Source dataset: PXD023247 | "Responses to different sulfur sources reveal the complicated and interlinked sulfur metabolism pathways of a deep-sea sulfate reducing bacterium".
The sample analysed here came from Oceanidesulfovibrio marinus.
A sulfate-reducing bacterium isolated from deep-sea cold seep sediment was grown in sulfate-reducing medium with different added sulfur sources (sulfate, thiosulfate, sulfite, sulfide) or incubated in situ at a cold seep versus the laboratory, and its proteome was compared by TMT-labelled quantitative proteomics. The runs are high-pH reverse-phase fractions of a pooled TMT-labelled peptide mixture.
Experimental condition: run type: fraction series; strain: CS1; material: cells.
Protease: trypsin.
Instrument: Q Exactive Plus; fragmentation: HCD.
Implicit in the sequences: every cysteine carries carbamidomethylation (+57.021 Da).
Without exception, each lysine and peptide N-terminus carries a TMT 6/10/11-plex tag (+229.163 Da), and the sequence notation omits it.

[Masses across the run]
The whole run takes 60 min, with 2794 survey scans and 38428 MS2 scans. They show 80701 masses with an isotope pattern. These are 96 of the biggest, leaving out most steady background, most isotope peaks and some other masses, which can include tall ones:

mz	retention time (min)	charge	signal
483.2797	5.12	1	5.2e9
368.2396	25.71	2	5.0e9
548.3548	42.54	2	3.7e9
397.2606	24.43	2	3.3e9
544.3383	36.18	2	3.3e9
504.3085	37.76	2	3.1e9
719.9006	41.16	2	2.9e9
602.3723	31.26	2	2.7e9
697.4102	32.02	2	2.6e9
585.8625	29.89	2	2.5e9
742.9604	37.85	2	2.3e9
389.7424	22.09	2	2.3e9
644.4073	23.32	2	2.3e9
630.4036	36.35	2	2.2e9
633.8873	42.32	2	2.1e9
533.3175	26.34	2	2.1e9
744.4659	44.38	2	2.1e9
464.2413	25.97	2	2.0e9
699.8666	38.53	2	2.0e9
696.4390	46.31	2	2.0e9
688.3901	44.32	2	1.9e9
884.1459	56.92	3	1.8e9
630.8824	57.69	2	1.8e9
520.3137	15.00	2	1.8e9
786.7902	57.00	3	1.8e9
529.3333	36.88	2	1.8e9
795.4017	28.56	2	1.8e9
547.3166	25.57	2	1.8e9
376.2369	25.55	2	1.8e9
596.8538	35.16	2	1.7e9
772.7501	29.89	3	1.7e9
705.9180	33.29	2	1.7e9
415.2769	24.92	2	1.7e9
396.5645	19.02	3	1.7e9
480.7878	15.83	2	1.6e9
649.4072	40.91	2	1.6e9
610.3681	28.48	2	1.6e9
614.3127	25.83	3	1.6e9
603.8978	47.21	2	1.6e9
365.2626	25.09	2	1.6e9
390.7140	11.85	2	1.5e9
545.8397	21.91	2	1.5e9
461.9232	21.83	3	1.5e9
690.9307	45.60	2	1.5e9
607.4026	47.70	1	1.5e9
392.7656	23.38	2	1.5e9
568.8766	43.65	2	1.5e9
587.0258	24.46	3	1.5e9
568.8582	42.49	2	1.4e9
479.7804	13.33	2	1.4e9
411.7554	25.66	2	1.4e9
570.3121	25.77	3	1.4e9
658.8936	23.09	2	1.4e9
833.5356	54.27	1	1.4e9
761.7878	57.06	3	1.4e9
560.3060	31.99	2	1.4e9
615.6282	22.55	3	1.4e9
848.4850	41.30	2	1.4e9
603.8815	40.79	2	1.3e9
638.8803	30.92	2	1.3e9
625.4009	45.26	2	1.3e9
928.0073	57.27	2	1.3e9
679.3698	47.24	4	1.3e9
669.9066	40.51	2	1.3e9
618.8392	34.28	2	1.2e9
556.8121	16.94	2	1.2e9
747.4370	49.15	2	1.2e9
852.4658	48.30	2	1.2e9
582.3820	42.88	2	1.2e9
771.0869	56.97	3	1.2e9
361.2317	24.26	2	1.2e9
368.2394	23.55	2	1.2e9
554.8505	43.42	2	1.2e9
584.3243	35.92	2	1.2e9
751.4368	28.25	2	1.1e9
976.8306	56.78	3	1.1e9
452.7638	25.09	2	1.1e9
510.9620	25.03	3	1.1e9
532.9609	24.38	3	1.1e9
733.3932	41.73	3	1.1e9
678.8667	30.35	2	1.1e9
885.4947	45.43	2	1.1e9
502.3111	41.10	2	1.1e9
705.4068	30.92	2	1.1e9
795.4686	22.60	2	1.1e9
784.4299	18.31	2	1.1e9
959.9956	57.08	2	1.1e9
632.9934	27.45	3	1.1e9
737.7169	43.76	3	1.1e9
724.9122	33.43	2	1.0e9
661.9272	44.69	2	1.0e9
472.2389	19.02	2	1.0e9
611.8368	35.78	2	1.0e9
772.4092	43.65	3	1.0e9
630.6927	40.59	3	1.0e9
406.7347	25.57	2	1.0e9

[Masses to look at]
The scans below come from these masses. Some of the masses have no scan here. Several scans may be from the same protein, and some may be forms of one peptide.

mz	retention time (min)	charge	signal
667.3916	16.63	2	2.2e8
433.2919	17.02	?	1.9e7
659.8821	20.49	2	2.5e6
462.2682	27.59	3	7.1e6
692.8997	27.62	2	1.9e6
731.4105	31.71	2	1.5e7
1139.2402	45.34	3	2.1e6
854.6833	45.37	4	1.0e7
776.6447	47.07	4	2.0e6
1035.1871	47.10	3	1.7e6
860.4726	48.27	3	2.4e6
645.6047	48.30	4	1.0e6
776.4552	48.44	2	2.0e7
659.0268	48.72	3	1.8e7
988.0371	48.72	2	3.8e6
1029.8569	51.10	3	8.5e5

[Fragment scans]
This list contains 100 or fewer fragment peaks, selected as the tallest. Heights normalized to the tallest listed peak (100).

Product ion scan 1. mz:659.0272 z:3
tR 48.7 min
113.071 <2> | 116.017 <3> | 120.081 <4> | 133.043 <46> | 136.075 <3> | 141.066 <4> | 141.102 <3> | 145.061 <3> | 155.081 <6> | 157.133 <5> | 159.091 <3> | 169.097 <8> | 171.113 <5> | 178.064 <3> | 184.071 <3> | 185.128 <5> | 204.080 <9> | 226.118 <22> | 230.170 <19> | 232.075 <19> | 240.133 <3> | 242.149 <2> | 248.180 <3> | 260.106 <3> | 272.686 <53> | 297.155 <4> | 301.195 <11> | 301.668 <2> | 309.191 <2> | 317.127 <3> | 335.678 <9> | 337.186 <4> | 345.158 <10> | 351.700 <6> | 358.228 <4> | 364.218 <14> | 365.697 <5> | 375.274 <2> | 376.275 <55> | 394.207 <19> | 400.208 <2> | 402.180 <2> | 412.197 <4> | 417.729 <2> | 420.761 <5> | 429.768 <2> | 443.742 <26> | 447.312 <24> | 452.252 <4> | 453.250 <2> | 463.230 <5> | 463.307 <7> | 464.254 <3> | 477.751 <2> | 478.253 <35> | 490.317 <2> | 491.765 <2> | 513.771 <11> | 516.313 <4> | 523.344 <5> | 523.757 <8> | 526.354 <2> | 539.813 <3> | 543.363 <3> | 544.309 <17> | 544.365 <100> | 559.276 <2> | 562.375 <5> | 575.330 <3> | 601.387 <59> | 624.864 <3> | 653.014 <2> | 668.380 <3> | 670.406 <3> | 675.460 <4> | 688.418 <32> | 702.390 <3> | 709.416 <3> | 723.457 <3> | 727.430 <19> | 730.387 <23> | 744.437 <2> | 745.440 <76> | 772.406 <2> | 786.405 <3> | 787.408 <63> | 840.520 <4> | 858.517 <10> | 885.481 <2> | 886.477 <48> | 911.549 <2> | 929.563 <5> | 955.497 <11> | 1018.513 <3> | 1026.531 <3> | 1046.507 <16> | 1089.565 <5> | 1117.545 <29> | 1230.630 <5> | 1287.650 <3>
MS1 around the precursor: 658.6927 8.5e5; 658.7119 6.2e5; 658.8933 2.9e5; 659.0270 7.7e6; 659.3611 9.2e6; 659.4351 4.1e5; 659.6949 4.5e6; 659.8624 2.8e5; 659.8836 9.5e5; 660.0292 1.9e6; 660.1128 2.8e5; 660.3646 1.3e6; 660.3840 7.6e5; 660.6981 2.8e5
Sequence: AGWWGVCALGSGPAK - 99%
Source protein: DUF4198 domain-containing protein (DQK91_18590, A0A6P1ZCS2)
Labelled peaks:
| m/z | ion |
|---|---|
| 133.043 | imm(C(cam)) |
| 141.102 | PA-28 internal |
| 145.061 | GS internal |
| 155.081 | GP internal |
| 157.133 | AL-28 internal |
| 159.091 | imm(W) |
| 169.097 | PA internal |
| 171.113 | LG internal |
| 185.128 | AL internal |
| 204.080 | CA-28 internal |
| 226.118 | GPA internal |
| 230.170 | whole tag |
| 232.075 | CA internal |
| 242.149 | ALG internal |
| 260.106 | VC internal |
| 272.686 | y3^2+ |
| 301.195 | y4^2+ |
| 317.127 | GVC internal |
| 345.158 | CAL internal |
| 358.228 | b2 |
| 364.218 | y6-18^2+ |
| 376.275 | y1 |
| 402.180 | CALG internal |
| 420.761 | y7-18^2+ |
| 429.768 | y7^2+ |
| 447.312 | y2 |
| 516.313 | a3 |
| 526.354 | y3-18 |
| 544.309 | b3 |
| 544.365 | y3 |
| 601.387 | y4 |
| 670.406 | y5-18 |
| 688.418 | y5 |
| 702.390 | a4 |
| 727.430 | y6-18 |
| 730.387 | b4 |
| 745.440 | y6 |
| 787.408 | b5 |
| 840.520 | y7-18 |
| 858.517 | y7 |
| 886.477 | b6 |
| 911.549 | y8-18 |
| 929.563 | y8 |
| 1018.513 | a7 |
| 1046.507 | b7 |
| 1117.545 | b8 |
| 1230.630 | b9 |
| 1287.650 | b10 |

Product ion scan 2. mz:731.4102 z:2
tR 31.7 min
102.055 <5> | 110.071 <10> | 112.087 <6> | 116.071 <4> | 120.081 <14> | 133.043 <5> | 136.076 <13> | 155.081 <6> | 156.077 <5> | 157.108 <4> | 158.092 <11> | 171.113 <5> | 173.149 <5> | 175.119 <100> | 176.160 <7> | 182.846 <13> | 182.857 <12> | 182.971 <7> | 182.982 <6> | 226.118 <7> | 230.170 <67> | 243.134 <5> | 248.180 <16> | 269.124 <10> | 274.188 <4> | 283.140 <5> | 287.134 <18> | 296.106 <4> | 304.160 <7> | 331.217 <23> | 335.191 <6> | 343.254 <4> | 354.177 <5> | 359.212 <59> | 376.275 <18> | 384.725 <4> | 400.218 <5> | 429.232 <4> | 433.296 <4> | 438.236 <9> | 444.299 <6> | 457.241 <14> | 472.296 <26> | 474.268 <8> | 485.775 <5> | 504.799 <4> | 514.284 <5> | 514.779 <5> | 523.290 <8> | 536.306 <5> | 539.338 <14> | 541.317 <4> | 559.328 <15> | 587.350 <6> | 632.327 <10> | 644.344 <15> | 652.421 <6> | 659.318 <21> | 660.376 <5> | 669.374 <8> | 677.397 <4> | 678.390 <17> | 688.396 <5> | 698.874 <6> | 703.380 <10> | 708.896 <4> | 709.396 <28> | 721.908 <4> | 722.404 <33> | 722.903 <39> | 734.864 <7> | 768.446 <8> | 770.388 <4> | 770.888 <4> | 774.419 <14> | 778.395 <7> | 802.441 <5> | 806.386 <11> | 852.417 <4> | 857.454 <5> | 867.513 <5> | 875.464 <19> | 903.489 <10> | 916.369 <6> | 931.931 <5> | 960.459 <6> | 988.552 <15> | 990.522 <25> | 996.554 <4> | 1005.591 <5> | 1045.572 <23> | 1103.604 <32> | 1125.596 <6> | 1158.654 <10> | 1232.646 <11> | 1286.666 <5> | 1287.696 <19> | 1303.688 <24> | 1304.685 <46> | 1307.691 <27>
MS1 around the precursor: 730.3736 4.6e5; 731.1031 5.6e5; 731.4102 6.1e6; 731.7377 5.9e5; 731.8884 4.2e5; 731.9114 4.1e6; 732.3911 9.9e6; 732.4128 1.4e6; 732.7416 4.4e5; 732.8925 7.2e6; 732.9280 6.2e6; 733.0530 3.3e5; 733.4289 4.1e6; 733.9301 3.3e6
Sequence: ELSTNTLGLER - 99%
Source protein: FAD-binding oxidoreductase (E8L03_03070, A0ABX6NBJ7)
Labelled peaks:
| m/z | ion |
|---|---|
| 102.055 | imm(E) |
| 112.087 | imm(R-17) |
| 157.108 | y1-18 |
| 158.092 | y1-17 |
| 171.113 | LG internal |
| 175.119 | y1 |
| 230.170 | whole tag |
| 243.134 | LE internal |
| 287.134 | y2-17 |
| 304.160 | y2 |
| 331.217 | a1 |
| 359.212 | b1 |
| 400.218 | y3-17 |
| 444.299 | a2 |
| 457.241 | y4-17 |
| 472.296 | b2 |
| 474.268 | y4 |
| 541.317 | b3-18 |
| 559.328 | b3 |
| 587.350 | y5 |
| 660.376 | b4 |
| 688.396 | y6 |
| 722.404 | precursor-18^2+ |
| 722.903 | precursor-18^2+ isotope |
| 774.419 | b5 |
| 802.441 | y7 |
| 857.454 | b6-18 |
| 875.464 | b6 |
| 903.489 | y8 |
| 988.552 | b7 |
| 990.522 | y9 |
| 1045.572 | b8 |
| 1103.604 | y10 |
| 1158.654 | b9 |
| 1287.696 | b10 |

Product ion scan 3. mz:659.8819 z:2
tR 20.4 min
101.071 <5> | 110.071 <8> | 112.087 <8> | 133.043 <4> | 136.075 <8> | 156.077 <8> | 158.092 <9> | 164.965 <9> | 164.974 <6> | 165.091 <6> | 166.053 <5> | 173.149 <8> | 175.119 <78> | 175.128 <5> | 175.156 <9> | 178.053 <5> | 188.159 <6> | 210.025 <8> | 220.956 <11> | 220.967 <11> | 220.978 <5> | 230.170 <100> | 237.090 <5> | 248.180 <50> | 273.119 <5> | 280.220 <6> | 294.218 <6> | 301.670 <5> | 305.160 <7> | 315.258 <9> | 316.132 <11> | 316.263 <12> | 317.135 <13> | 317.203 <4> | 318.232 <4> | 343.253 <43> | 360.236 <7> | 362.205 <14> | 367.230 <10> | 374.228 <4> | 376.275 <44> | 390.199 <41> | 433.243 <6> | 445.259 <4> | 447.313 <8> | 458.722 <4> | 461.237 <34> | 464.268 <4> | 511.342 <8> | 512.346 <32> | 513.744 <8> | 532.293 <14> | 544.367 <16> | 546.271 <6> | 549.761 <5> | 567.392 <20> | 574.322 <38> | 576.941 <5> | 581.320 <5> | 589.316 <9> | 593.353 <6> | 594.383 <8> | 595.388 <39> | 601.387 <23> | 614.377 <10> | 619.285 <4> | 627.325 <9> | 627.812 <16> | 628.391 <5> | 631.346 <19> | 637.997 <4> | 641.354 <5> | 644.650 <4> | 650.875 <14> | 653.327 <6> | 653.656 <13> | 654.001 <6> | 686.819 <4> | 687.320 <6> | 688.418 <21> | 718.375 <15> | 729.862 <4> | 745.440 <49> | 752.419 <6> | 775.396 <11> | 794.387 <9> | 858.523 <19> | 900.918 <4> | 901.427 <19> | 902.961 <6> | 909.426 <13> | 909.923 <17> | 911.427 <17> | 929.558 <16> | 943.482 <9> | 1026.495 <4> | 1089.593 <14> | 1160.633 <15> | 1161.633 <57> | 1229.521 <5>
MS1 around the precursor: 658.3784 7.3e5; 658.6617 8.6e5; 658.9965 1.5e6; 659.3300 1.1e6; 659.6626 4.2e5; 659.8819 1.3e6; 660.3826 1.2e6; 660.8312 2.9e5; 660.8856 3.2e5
Compared with scan 1, this peptide measures about 656.31 Da lighter. Recurring here: that scan's y1, y2, y3, y4, y5, y6, y7 and y8. Moved by the same mass: that scan's b7 to 390.199 (b1 here), b8 to 461.237 (b2 here), b9 to 574.322 (b3 here), b10 to 631.346 (b4 here).
Sequence: CALGSGPAK - 99%
Source protein: DUF4198 domain-containing protein (DQK91_18590, A0A6P1ZCS2)
Labelled peaks:
| m/z | ion |
|---|---|
| 133.043 | imm(C(cam)) |
| 230.170 | whole tag |
| 362.205 | a1 |
| 376.275 | y1 |
| 390.199 | b1 |
| 433.243 | a2 |
| 447.313 | y2 |
| 461.237 | b2 |
| 544.367 | y3 |
| 574.322 | b3 |
| 601.387 | y4 |
| 631.346 | b4 |
| 650.875 | precursor-18^2+ |
| 688.418 | y5 |
| 718.375 | b5 |
| 745.440 | y6 |
| 775.396 | b6 |
| 858.523 | y7 |
| 929.558 | y8 |
| 943.482 | b8 |

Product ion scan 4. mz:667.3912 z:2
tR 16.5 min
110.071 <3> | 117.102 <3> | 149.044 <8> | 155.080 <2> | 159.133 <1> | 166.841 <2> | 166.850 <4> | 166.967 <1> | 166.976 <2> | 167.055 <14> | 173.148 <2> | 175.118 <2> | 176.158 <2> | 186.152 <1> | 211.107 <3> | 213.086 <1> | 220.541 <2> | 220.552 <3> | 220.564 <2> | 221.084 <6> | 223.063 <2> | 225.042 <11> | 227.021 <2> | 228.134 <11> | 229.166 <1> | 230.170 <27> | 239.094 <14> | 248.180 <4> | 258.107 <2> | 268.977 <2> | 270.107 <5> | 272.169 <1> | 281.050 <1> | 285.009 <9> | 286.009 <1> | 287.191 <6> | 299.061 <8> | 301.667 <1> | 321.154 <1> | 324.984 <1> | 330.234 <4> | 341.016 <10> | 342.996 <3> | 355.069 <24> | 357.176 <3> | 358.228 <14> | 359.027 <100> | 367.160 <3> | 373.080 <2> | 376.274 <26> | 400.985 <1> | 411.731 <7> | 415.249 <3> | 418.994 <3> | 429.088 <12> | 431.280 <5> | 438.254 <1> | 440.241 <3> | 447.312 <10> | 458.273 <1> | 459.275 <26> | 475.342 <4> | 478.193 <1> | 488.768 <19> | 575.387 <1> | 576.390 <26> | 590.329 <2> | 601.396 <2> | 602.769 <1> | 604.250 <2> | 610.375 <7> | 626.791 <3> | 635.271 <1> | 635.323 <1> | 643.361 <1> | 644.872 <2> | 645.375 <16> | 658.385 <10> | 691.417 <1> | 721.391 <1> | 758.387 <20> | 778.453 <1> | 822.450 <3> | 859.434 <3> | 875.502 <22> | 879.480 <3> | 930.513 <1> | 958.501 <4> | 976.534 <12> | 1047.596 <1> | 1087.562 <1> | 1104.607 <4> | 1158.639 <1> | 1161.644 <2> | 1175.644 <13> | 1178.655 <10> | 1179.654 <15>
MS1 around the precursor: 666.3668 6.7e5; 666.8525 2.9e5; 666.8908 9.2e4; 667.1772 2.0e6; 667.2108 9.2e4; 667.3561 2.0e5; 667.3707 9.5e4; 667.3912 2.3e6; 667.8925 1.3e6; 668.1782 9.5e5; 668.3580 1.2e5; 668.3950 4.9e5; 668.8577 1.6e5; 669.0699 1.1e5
Sequence: GATPSDTVK - 99%
Source protein: Small ribosomal subunit protein bS16 (rpsP, A0A6P1ZKR2)
Labelled peaks:
| m/z | ion |
|---|---|
| 230.170 | whole tag |
| 287.191 | b1 |
| 330.234 | a2 |
| 357.176 | ATPS internal |
| 358.228 | b2 |
| 376.274 | y1 |
| 431.280 | a3 |
| 438.254 | y6^2+ |
| 459.275 | b3 |
| 475.342 | y2 |
| 576.390 | y3 |
| 643.361 | b5 |
| 658.385 | precursor-18^2+ |
| 691.417 | y4 |
| 758.387 | b6 |
| 778.453 | y5 |
| 859.434 | b7 |
| 875.502 | y6 |
| 930.513 | a8 |
| 958.501 | b8 |
| 1047.596 | y8 |

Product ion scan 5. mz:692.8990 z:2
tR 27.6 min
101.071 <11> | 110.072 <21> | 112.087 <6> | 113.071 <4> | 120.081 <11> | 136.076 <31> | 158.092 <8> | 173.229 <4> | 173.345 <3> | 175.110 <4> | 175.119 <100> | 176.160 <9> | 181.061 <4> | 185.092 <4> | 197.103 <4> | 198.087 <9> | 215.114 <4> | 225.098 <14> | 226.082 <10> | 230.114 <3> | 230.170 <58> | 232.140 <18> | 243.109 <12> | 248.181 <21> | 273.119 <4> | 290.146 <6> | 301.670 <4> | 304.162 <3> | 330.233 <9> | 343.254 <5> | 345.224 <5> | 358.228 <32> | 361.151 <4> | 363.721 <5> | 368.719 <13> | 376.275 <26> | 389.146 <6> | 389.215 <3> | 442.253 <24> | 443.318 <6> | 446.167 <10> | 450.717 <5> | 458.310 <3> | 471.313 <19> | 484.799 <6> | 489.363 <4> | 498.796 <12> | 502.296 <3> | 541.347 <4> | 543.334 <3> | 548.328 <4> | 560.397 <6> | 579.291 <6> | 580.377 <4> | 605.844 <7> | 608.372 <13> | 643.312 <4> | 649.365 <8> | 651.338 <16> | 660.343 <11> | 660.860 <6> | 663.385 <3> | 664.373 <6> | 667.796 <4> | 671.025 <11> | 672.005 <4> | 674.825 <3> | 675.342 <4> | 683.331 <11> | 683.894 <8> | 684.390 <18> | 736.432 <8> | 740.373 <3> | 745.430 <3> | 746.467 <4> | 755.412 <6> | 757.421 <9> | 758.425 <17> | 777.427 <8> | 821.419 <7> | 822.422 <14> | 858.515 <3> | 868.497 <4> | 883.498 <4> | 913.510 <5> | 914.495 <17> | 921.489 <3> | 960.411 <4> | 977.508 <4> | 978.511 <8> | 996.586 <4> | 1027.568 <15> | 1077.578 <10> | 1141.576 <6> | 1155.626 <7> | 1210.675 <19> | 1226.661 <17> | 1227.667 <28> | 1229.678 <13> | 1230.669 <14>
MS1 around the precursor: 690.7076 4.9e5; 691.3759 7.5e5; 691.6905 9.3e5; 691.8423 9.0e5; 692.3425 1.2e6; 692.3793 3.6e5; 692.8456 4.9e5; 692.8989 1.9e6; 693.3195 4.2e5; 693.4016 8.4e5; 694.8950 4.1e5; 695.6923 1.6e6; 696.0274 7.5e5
Sequence: QLHQFLVDR - 99%
Source protein: FAD-binding oxidoreductase (E8L03_03070, A0ABX6NBJ7)
Labelled peaks:
| m/z | ion |
|---|---|
| 101.071 | imm(Q) |
| 110.072 | imm(H) |
| 112.087 | imm(R-17) |
| 120.081 | imm(F) |
| 158.092 | y1-17 |
| 175.119 | y1 |
| 230.170 | whole tag |
| 273.119 | y2-17 |
| 290.146 | y2 |
| 330.233 | a1 |
| 358.228 | b1 |
| 368.719 | b4^2+ |
| 389.215 | y3 |
| 442.253 | b5^2+ |
| 443.318 | a2 |
| 471.313 | b2 |
| 498.796 | b6^2+ |
| 502.296 | y4 |
| 548.328 | b7^2+ |
| 580.377 | a3 |
| 605.844 | b8^2+ |
| 608.372 | b3 |
| 649.365 | y5 |
| 683.894 | precursor-18^2+ |
| 684.390 | precursor-17^2+ |
| 736.432 | b4 |
| 777.427 | y6 |
| 883.498 | b5 |
| 996.586 | b6 |
| 1027.568 | y8 |
| 1210.675 | b8 |

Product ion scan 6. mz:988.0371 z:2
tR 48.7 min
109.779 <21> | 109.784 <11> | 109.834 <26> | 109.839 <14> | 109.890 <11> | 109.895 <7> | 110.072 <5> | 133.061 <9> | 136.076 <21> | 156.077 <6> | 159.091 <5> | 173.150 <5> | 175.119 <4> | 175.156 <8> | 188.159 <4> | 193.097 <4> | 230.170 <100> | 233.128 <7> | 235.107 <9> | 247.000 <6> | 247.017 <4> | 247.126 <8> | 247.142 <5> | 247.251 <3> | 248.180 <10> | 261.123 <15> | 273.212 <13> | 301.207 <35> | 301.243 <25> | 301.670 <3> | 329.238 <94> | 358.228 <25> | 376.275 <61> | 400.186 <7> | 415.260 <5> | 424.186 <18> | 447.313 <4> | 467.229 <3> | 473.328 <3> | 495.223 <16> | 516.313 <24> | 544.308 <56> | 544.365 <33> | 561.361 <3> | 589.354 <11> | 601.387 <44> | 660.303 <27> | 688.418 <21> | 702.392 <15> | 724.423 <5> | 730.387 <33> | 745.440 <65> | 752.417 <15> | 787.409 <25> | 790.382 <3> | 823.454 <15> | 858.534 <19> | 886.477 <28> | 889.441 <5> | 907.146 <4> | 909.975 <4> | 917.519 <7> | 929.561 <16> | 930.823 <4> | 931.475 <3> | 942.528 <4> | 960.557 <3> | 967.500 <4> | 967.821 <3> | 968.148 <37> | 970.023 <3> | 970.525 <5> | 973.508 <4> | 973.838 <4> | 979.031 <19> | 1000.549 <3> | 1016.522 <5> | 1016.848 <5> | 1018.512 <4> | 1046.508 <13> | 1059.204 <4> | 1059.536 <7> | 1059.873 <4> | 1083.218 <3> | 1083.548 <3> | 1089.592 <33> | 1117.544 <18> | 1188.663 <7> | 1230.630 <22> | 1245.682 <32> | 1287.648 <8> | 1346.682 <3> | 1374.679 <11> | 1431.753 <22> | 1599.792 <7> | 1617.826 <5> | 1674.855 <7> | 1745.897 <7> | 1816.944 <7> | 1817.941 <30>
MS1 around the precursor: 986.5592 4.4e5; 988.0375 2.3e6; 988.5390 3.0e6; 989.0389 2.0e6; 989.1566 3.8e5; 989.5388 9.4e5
The same neutral mass as scan 1, at another charge and at about the same time. The peaks in common include that scan's b10, y1, y2, y3, y4, y5, y6 and y8.
Sequence: AGWWGVCALGSGPAK - 99%
Source protein: DUF4198 domain-containing protein (DQK91_18590, A0A6P1ZCS2)
Labelled peaks:
| m/z | ion |
|---|---|
| 159.091 | imm(W) |
| 230.170 | whole tag |
| 273.212 | a1 |
| 301.207 | b1 |
| 358.228 | b2 |
| 376.275 | y1 |
| 447.313 | y2 |
| 516.313 | a3 |
| 544.308 | b3 |
| 544.365 | y3 |
| 601.387 | y4 |
| 688.418 | y5 |
| 702.392 | a4 |
| 730.387 | b4 |
| 745.440 | y6 |
| 787.409 | b5 |
| 886.477 | b6 |
| 929.561 | y8 |
| 979.031 | precursor-18^2+ |
| 1018.512 | a7 |
| 1046.508 | b7 |
| 1089.592 | y9 |
| 1117.544 | b8 |
| 1188.663 | y10 |
| 1230.630 | b9 |
| 1245.682 | y11 |
| 1287.648 | b10 |
| 1346.682 | a11 |
| 1374.679 | b11 |
| 1431.753 | y12 |
| 1599.792 | b14 |
| 1617.826 | y13 |
| 1674.855 | y14 |

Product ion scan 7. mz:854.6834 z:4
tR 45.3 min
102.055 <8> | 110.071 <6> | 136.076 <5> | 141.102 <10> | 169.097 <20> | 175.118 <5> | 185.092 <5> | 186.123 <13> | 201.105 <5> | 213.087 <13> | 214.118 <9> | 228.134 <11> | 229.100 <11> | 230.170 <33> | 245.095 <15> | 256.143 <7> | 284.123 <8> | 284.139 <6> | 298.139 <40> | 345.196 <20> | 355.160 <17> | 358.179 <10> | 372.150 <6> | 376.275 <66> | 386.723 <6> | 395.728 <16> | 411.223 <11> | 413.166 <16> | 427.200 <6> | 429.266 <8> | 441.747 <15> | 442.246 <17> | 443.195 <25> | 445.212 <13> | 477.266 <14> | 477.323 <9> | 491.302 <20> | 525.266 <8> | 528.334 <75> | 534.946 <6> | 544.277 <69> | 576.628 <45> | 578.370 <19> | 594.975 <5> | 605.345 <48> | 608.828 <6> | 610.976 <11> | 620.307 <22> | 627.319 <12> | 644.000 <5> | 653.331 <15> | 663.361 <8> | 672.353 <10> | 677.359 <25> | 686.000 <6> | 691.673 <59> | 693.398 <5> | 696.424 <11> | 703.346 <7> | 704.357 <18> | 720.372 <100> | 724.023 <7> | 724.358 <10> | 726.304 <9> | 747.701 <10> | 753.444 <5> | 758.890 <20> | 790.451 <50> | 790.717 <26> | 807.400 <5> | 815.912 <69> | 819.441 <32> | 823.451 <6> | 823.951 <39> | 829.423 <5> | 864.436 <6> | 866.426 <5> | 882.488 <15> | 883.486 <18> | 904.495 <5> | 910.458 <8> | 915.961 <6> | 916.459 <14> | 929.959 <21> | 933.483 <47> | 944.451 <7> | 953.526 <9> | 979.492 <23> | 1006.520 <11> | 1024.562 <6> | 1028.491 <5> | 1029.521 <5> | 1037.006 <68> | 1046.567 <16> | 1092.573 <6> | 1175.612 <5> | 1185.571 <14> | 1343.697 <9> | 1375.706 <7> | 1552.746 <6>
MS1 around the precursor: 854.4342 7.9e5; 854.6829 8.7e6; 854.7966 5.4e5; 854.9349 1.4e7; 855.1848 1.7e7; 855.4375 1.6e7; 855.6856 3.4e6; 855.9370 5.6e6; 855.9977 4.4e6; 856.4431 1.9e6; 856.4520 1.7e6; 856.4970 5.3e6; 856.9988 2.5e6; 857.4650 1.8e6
Sequence: DGRPLDYLGHYNPMVDPAEINVDNDK - 99%
Source protein: Small ribosomal subunit protein bS16 (rpsP, A0A6P1ZKR2)
Labelled peaks:
| m/z | ion |
|---|---|
| 102.055 | imm(E) |
| 110.071 | imm(H) |
| 136.076 | imm(Y) |
| 141.102 | PA-28 internal |
| 169.097 | PA internal |
| 185.092 | DP-28 internal |
| 186.123 | NV-28 internal |
| 201.105 | PM-28 internal |
| 213.087 | DP internal |
| 214.118 | NV internal |
| 228.134 | IN internal |
| 229.100 | PM internal |
| 230.170 | whole tag |
| 284.123 | DPA internal |
| 298.139 | PAE internal |
| 345.196 | b1 |
| 376.275 | y1 |
| 411.223 | PAEI internal |
| 413.166 | DPAE internal |
| 442.246 | b6^2+ |
| 443.195 | PMVD internal |
| 491.302 | y2 |
| 525.266 | PAEIN internal |
| 544.277 | b12^3+ |
| 576.628 | b13^3+ |
| 605.345 | y3 |
| 608.828 | b9^2+ |
| 620.307 | b14^3+ |
| 653.331 | b15^3+ |
| 672.353 | y10^2+ |
| 677.359 | b10^2+ |
| 691.673 | b16^3+ |
| 703.346 | y4-17 |
| 720.372 | y4 |
| 724.023 | b17^3+ |
| 724.358 | b17^3+ isotope |
| 747.701 | b18^3+ |
| 758.890 | b11^2+ |
| 790.717 | b19^3+ |
| 807.400 | b12-17^2+ |
| 815.912 | b12^2+ |
| 819.441 | y5 |
| 864.436 | b13^2+ |
| 866.426 | b21^3+ |
| 883.486 | b6 |
| 916.459 | y6-17 |
| 929.959 | b14^2+ |
| 933.483 | y6 |
| 979.492 | b15^2+ |
| 1028.491 | b16-17^2+ |
| 1029.521 | b7-17 |
| 1037.006 | b16^2+ |
| 1175.612 | y8 |
| 1185.571 | b19^2+ |
| 1343.697 | y10 |
Likely also present: QAVPAGEAANDLETPM[Oxidation]ISPWSTNPDTTK/4 at m/z 854.68, with b2 429.266, y2 477.323, b3 528.334, y3 578.370, y4 693.398, b5 696.424, b6 753.444, y5 790.451, b7 882.488, y6 904.495, b8 953.526, b9 1024.562, y8 1092.573, y10 1375.706

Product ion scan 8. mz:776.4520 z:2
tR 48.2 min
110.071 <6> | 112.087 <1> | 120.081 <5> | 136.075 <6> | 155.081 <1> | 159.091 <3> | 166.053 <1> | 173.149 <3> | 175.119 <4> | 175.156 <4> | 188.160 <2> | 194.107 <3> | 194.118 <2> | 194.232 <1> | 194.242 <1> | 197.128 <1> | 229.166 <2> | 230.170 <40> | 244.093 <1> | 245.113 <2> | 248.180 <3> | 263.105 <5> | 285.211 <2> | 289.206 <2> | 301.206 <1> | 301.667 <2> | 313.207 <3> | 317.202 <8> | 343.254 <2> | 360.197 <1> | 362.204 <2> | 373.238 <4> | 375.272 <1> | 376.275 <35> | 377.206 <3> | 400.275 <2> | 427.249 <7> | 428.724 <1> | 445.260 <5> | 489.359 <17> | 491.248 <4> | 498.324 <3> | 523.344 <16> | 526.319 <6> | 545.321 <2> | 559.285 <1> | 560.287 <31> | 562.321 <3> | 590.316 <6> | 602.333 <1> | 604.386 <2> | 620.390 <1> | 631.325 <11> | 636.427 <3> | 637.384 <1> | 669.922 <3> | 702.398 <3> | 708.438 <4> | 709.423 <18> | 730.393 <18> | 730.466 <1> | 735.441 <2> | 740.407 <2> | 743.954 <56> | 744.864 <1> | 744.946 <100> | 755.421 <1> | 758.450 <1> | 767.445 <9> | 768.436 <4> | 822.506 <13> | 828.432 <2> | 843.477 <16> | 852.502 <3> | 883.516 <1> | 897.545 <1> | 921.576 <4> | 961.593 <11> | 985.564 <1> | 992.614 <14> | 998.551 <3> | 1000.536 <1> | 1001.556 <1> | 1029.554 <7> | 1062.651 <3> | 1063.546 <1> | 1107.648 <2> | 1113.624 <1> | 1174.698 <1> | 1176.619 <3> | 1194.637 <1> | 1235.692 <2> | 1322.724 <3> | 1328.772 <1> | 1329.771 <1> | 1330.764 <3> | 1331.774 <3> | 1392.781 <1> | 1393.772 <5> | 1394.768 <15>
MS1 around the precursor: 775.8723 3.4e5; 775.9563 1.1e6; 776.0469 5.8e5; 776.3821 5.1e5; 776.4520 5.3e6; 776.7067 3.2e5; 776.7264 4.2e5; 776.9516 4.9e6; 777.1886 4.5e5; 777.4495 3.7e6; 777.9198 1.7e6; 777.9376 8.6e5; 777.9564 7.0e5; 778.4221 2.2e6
Sequence: SQDAVLWFK - 99%
Source protein: DUF4198 domain-containing protein (DQK91_18590, A0A6P1ZCS2)
Labelled peaks:
| m/z | ion |
|---|---|
| 120.081 | imm(F) |
| 159.091 | imm(W) |
| 230.170 | whole tag |
| 289.206 | a1 |
| 317.202 | b1 |
| 376.275 | y1 |
| 427.249 | b2-18 |
| 445.260 | b2 |
| 523.344 | y2 |
| 545.321 | y7-18^2+ |
| 560.287 | b3 |
| 631.325 | b4 |
| 702.398 | a5 |
| 709.423 | y3 |
| 730.393 | b5 |
| 767.445 | precursor-18^2+ |
| 822.506 | y4 |
| 843.477 | b6 |
| 921.576 | y5 |
| 992.614 | y6 |
| 1001.556 | a7 |
| 1029.554 | b7 |
| 1107.648 | y7 |
| 1176.619 | b8 |
| 1235.692 | y8 |

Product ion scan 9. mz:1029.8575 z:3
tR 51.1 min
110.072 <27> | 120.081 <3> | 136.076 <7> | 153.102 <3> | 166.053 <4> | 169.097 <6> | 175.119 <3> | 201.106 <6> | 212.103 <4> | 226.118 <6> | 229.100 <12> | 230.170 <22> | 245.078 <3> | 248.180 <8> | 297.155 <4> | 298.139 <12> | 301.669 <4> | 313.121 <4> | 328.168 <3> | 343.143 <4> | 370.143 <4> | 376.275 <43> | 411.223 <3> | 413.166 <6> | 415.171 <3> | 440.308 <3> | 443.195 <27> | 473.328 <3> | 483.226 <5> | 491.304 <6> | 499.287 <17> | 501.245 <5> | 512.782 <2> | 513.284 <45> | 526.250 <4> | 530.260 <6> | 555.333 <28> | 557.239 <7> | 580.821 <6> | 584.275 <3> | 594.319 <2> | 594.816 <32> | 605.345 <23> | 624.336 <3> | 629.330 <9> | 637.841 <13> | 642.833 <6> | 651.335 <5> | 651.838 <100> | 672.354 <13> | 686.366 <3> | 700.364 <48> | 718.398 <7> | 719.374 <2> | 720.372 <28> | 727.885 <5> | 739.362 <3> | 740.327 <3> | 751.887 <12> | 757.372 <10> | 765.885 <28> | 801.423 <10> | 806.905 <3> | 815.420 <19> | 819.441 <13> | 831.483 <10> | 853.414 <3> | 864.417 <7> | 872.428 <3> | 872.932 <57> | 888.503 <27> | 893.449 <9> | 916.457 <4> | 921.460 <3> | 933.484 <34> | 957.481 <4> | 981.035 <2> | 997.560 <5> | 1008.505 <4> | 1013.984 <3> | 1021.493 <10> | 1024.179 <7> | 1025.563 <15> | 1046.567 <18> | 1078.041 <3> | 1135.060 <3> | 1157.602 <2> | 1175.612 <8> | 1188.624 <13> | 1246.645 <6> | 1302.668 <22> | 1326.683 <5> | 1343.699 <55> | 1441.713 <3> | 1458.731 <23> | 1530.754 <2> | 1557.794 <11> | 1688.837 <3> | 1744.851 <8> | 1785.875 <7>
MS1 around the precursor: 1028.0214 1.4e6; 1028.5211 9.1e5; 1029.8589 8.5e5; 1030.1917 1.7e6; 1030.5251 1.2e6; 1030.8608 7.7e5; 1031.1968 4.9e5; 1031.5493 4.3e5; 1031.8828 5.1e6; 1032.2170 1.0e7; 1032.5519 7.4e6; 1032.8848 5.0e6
Compared with scan 7, this peptide measures about 328.15 Da lighter. The peaks in common include scan 7's y2, y3, y4, y5, y6, y8, y10 and y10^2+. Shifted by that mass, divided by the ion's charge: scan 7's b6 to 555.333 (b3 here), b10^2+ to 513.284 (b7^2+ here), b11^2+ to 594.816 (b8^2+ here), b12^2+ to 651.838 (b9^2+ here), b13^2+ to 700.364 (b10^2+ here).
Sequence: PLDYLGHYNPMVDPAEINVDNDK - 99%
Source protein: Small ribosomal subunit protein bS16 (rpsP, A0A6P1ZKR2)
Labelled peaks:
| m/z | ion |
|---|---|
| 110.072 | imm(H) |
| 136.076 | imm(Y) |
| 169.097 | PA internal |
| 201.106 | PM-28 internal |
| 212.103 | NP internal |
| 229.100 | PM internal |
| 230.170 | whole tag |
| 298.139 | PAE internal |
| 328.168 | PMV internal |
| 343.143 | NPM internal |
| 376.275 | y1 |
| 411.223 | PAEI internal |
| 413.166 | DPAE internal |
| 415.171 | HYN internal |
| 440.308 | b2 |
| 443.195 | PMVD internal |
| 491.304 | y2 |
| 513.284 | b7^2+ |
| 555.333 | b3 |
| 594.816 | b8^2+ |
| 605.345 | y3 |
| 624.336 | PAEINV internal |
| 642.833 | b9-18^2+ |
| 651.838 | b9^2+ |
| 672.354 | y10^2+ |
| 700.364 | b10^2+ |
| 718.398 | b4 |
| 720.372 | y4 |
| 757.372 | b11-17^2+ |
| 765.885 | b11^2+ |
| 801.423 | y5-18 |
| 806.905 | b12-17^2+ |
| 815.420 | b12^2+ |
| 819.441 | y5 |
| 831.483 | b5 |
| 864.417 | b13-17^2+ |
| 872.932 | b13^2+ |
| 888.503 | b6 |
| 893.449 | y14^2+ |
| 916.457 | y6-17 |
| 921.460 | b14^2+ |
| 933.484 | y6 |
| 997.560 | a7 |
| 1021.493 | b16^2+ |
| 1024.179 | precursor-17^3+ |
| 1025.563 | b7 |
| 1046.567 | y7 |
| 1078.041 | b17^2+ |
| 1135.060 | b18^2+ |
| 1157.602 | y8-18 |
| 1175.612 | y8 |
| 1188.624 | b8 |
| 1246.645 | y9 |
| 1302.668 | b9 |
| 1326.683 | y10-17 |
| 1343.699 | y10 |
| 1441.713 | y11-17 |
| 1458.731 | y11 |
| 1530.754 | b11 |
| 1557.794 | y12 |
| 1688.837 | y13 |
| 1744.851 | b13 |
| 1785.875 | y14 |

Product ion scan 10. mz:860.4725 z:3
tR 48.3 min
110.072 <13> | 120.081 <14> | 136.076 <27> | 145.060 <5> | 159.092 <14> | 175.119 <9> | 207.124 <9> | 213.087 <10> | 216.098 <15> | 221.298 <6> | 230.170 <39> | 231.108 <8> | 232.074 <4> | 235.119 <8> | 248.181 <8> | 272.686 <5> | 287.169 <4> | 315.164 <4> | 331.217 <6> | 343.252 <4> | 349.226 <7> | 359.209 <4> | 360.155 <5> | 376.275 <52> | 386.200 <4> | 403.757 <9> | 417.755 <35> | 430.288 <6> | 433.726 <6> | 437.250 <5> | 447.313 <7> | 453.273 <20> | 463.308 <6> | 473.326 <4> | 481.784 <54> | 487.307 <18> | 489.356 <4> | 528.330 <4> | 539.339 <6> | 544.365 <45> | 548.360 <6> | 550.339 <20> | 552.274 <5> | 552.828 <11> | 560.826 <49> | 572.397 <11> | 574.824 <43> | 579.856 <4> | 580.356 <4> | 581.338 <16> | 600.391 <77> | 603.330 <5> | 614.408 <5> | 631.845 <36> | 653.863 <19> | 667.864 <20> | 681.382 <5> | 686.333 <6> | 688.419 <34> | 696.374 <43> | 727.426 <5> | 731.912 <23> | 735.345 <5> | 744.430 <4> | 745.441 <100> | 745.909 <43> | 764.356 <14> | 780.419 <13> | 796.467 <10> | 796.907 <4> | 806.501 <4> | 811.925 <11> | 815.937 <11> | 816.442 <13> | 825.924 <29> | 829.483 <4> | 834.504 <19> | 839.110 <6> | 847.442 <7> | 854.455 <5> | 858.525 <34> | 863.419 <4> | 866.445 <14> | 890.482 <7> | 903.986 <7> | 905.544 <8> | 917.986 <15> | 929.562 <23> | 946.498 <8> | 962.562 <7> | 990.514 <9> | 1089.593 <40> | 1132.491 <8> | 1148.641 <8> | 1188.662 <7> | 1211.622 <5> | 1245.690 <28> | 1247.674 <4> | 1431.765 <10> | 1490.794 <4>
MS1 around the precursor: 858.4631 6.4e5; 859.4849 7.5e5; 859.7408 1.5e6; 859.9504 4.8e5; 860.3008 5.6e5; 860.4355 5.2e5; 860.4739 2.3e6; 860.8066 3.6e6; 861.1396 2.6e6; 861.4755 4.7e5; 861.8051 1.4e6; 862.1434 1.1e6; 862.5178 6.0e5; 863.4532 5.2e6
Against scan 1, this peptide measures about 604.34 Da heavier. The peaks in common include scan 1's y1, y2, y3, y3^2+, y5, y6, y7 and y8. Moved by the same mass: scan 1's b2 to 962.562 (b8 here), b3 to 1148.641 (b9 here).
Sequence: TVGIPHAGWWGVCALGSGPAK - 99%
Source protein: DUF4198 domain-containing protein (DQK91_18590, A0A6P1ZCS2)
Labelled peaks:
| m/z | ion |
|---|---|
| 110.072 | imm(H) |
| 145.060 | GS internal |
| 159.092 | imm(W) |
| 207.124 | PH-28 internal |
| 230.170 | whole tag |
| 232.074 | CA internal |
| 235.119 | PH internal |
| 272.686 | y3^2+ |
| 315.164 | LGSG internal |
| 331.217 | b1 |
| 376.275 | y1 |
| 417.755 | b6^2+ |
| 430.288 | b2 |
| 447.313 | y2 |
| 453.273 | b7^2+ |
| 481.784 | b8^2+ |
| 487.307 | b3 |
| 544.365 | y3 |
| 572.397 | a4 |
| 574.824 | b9^2+ |
| 600.391 | b4 |
| 667.864 | b10^2+ |
| 688.419 | y5 |
| 696.374 | b11^2+ |
| 727.426 | y6-18 |
| 745.441 | y6 |
| 745.909 | b12^2+ |
| 825.924 | b13^2+ |
| 834.504 | b6 |
| 858.525 | y7 |
| 905.544 | b7 |
| 917.986 | b15^2+ |
| 929.562 | y8 |
| 946.498 | b16^2+ |
| 962.562 | b8 |
| 990.514 | y17^2+ |
| 1089.593 | y9 |
| 1148.641 | b9 |
| 1188.662 | y10 |
| 1245.690 | y11 |
| 1431.765 | y12 |

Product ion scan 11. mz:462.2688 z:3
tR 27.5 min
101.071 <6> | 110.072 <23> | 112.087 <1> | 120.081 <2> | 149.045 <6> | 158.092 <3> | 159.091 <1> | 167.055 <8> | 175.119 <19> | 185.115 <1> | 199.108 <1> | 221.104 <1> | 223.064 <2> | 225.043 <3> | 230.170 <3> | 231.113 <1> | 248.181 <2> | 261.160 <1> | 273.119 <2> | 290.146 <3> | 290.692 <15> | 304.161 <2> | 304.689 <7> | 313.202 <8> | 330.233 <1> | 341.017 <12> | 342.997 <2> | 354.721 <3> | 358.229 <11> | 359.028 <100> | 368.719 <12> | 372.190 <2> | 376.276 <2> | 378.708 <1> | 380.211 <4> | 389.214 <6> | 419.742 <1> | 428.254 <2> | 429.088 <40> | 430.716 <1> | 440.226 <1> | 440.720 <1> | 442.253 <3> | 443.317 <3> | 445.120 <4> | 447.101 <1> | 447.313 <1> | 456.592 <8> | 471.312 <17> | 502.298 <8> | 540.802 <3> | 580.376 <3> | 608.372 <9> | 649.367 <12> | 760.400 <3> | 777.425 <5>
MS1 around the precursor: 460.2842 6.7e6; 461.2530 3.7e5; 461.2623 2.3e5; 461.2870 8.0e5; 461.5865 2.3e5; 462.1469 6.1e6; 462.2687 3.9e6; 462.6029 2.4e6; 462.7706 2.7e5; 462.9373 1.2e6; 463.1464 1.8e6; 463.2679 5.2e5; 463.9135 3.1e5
The same neutral mass as scan 5, at another charge and at about the same time. Recurring here: that scan's b4^2+, b5^2+, y1, y2, y3, y4, y5 and y6.
Sequence: QLHQFLVDR - 99%
Source protein: FAD-binding oxidoreductase (E8L03_03070, A0ABX6NBJ7)
Labelled peaks:
| m/z | ion |
|---|---|
| 101.071 | imm(Q) |
| 110.072 | imm(H) |
| 112.087 | imm(R-17) |
| 120.081 | imm(F) |
| 158.092 | y1-17 |
| 175.119 | y1 |
| 230.170 | whole tag |
| 261.160 | FL internal |
| 273.119 | y2-17 |
| 290.146 | y2 |
| 304.689 | b3^2+ |
| 330.233 | a1 |
| 358.229 | b1 |
| 368.719 | b4^2+ |
| 372.190 | y3-17 |
| 380.211 | y6-18^2+ |
| 389.214 | y3 |
| 442.253 | b5^2+ |
| 443.317 | a2 |
| 456.592 | precursor-17^3+ |
| 471.312 | b2 |
| 502.298 | y4 |
| 580.376 | a3 |
| 608.372 | b3 |
| 649.367 | y5 |
| 760.400 | y6-17 |
| 777.425 | y6 |

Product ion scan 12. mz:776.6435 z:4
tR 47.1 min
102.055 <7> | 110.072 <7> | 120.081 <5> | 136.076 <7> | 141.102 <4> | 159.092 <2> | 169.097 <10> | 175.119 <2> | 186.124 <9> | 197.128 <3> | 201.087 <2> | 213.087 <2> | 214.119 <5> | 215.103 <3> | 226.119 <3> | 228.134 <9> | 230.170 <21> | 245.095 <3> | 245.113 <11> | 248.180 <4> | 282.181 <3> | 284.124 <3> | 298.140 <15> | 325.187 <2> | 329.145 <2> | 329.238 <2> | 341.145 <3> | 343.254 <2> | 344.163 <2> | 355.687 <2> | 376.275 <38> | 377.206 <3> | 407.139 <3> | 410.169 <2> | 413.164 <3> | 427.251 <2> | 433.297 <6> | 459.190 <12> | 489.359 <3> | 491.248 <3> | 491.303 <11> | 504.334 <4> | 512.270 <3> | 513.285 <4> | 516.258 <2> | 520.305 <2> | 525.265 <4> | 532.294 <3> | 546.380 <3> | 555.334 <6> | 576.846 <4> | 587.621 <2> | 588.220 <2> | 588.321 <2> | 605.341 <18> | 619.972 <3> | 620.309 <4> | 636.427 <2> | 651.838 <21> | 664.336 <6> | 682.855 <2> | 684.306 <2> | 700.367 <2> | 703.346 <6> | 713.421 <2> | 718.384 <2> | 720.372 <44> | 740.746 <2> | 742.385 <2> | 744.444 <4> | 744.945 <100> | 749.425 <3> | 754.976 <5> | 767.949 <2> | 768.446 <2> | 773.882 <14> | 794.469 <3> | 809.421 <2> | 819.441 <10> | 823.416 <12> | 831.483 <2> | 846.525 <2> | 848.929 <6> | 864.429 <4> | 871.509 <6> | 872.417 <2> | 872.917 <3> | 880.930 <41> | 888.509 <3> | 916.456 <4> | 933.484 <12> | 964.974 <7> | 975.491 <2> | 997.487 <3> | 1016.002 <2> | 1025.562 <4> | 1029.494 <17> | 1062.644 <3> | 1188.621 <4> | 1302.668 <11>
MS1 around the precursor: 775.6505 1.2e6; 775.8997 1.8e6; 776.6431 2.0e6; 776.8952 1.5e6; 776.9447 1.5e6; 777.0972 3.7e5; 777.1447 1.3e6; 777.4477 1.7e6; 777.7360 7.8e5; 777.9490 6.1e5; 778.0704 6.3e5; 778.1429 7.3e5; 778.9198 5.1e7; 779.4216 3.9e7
Against scan 9, this peptide measures about 15.99 Da heavier. Shared peaks include scan 9's b9^2+, b10^2+, y1, y2, y3, y4, y5 and y6. Moved by the same mass, divided by the ion's charge: that scan's b11^2+ to 773.882, b12^2+ to 823.416, b13^2+ to 880.930, b16^2+ to 1029.494.
Sequence: PLDYLGHYNPM[Oxidation]VDPAEINVDNDK - 99%
Source protein: Small ribosomal subunit protein bS16 (rpsP, A0A6P1ZKR2)
Labelled peaks:
| m/z | ion |
|---|---|
| 102.055 | imm(E) |
| 110.072 | imm(H) |
| 136.076 | imm(Y) |
| 141.102 | PA-28 internal |
| 169.097 | PA internal |
| 186.124 | NV-28 internal |
| 201.087 | AE internal |
| 213.087 | DP internal |
| 214.119 | NV internal |
| 215.103 | VD internal |
| 228.134 | IN internal |
| 230.170 | whole tag |
| 245.095 | PM[Oxidation] internal |
| 284.124 | DPA internal |
| 298.140 | PAE internal |
| 329.145 | NVD internal |
| 344.163 | PM[Oxidation]V internal |
| 376.275 | y1 |
| 413.164 | DPAE internal |
| 459.190 | PM[Oxidation]VD internal |
| 491.303 | y2 |
| 513.285 | b7^2+ |
| 525.265 | PAEIN internal |
| 555.334 | b3 |
| 588.321 | y3-17 |
| 605.341 | y3 |
| 651.838 | b9^2+ |
| 700.367 | b10^2+ |
| 703.346 | y4-17 |
| 720.372 | y4 |
| 773.882 | b11^2+ |
| 819.441 | y5 |
| 823.416 | b12^2+ |
| 831.483 | b5 |
| 872.417 | b13-17^2+ |
| 872.917 | b13-17^2+ isotope |
| 880.930 | b13^2+ |
| 888.509 | b6 |
| 916.456 | y6-17 |
| 933.484 | y6 |
| 964.974 | b15^2+ |
| 1025.562 | b7 |
| 1029.494 | b16^2+ |
| 1188.621 | b8 |
| 1302.668 | b9 |

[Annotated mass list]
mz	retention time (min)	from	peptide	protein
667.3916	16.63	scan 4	GATPSDTVK	rpsP
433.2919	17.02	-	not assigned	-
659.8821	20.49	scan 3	CALGSGPAK	DUF4198 domain-containing protein (A0A6P1ZCS2)
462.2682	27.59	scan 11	QLHQFLVDR	FAD-binding oxidoreductase (A0ABX6NBJ7)
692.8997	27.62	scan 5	QLHQFLVDR	FAD-binding oxidoreductase (A0ABX6NBJ7)
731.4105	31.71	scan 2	ELSTNTLGLER	FAD-binding oxidoreductase (A0ABX6NBJ7)
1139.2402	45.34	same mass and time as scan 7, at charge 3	DGRPLDYLGHYNPMVDPAEINVDNDK	rpsP
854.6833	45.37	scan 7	DGRPLDYLGHYNPMVDPAEINVDNDK	rpsP
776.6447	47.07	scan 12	PLDYLGHYNPM[Oxidation]VDPAEINVDNDK	rpsP
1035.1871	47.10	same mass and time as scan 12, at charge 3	PLDYLGHYNPM[Oxidation]VDPAEINVDNDK	rpsP
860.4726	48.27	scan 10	TVGIPHAGWWGVCALGSGPAK	DUF4198 domain-containing protein (A0A6P1ZCS2)
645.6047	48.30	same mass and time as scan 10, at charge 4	TVGIPHAGWWGVCALGSGPAK	DUF4198 domain-containing protein (A0A6P1ZCS2)
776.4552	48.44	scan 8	SQDAVLWFK	DUF4198 domain-containing protein (A0A6P1ZCS2)
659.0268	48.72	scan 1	AGWWGVCALGSGPAK	DUF4198 domain-containing protein (A0A6P1ZCS2)
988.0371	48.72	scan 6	AGWWGVCALGSGPAK	DUF4198 domain-containing protein (A0A6P1ZCS2)
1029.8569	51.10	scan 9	PLDYLGHYNPMVDPAEINVDNDK	rpsP

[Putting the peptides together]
- Scans 1, 3, 6, 8 and 10: 4 peptides of DUF4198 domain-containing protein (DQK91_18590, A0A6P1ZCS2). These scans cover residues 232-252 and 260-268 of its 273 residues.
- Scans 2, 5 and 11: 2 peptides of FAD-binding oxidoreductase (E8L03_03070, A0ABX6NBJ7). These scans cover residues 28-38 and 118-126 of its 521 residues.
- Scans 4, 7, 9 and 12: 3 peptides of Small ribosomal subunit protein bS16 (rpsP, A0A6P1ZKR2). These scans cover residues 30-55 and 63-71 of its 81 residues.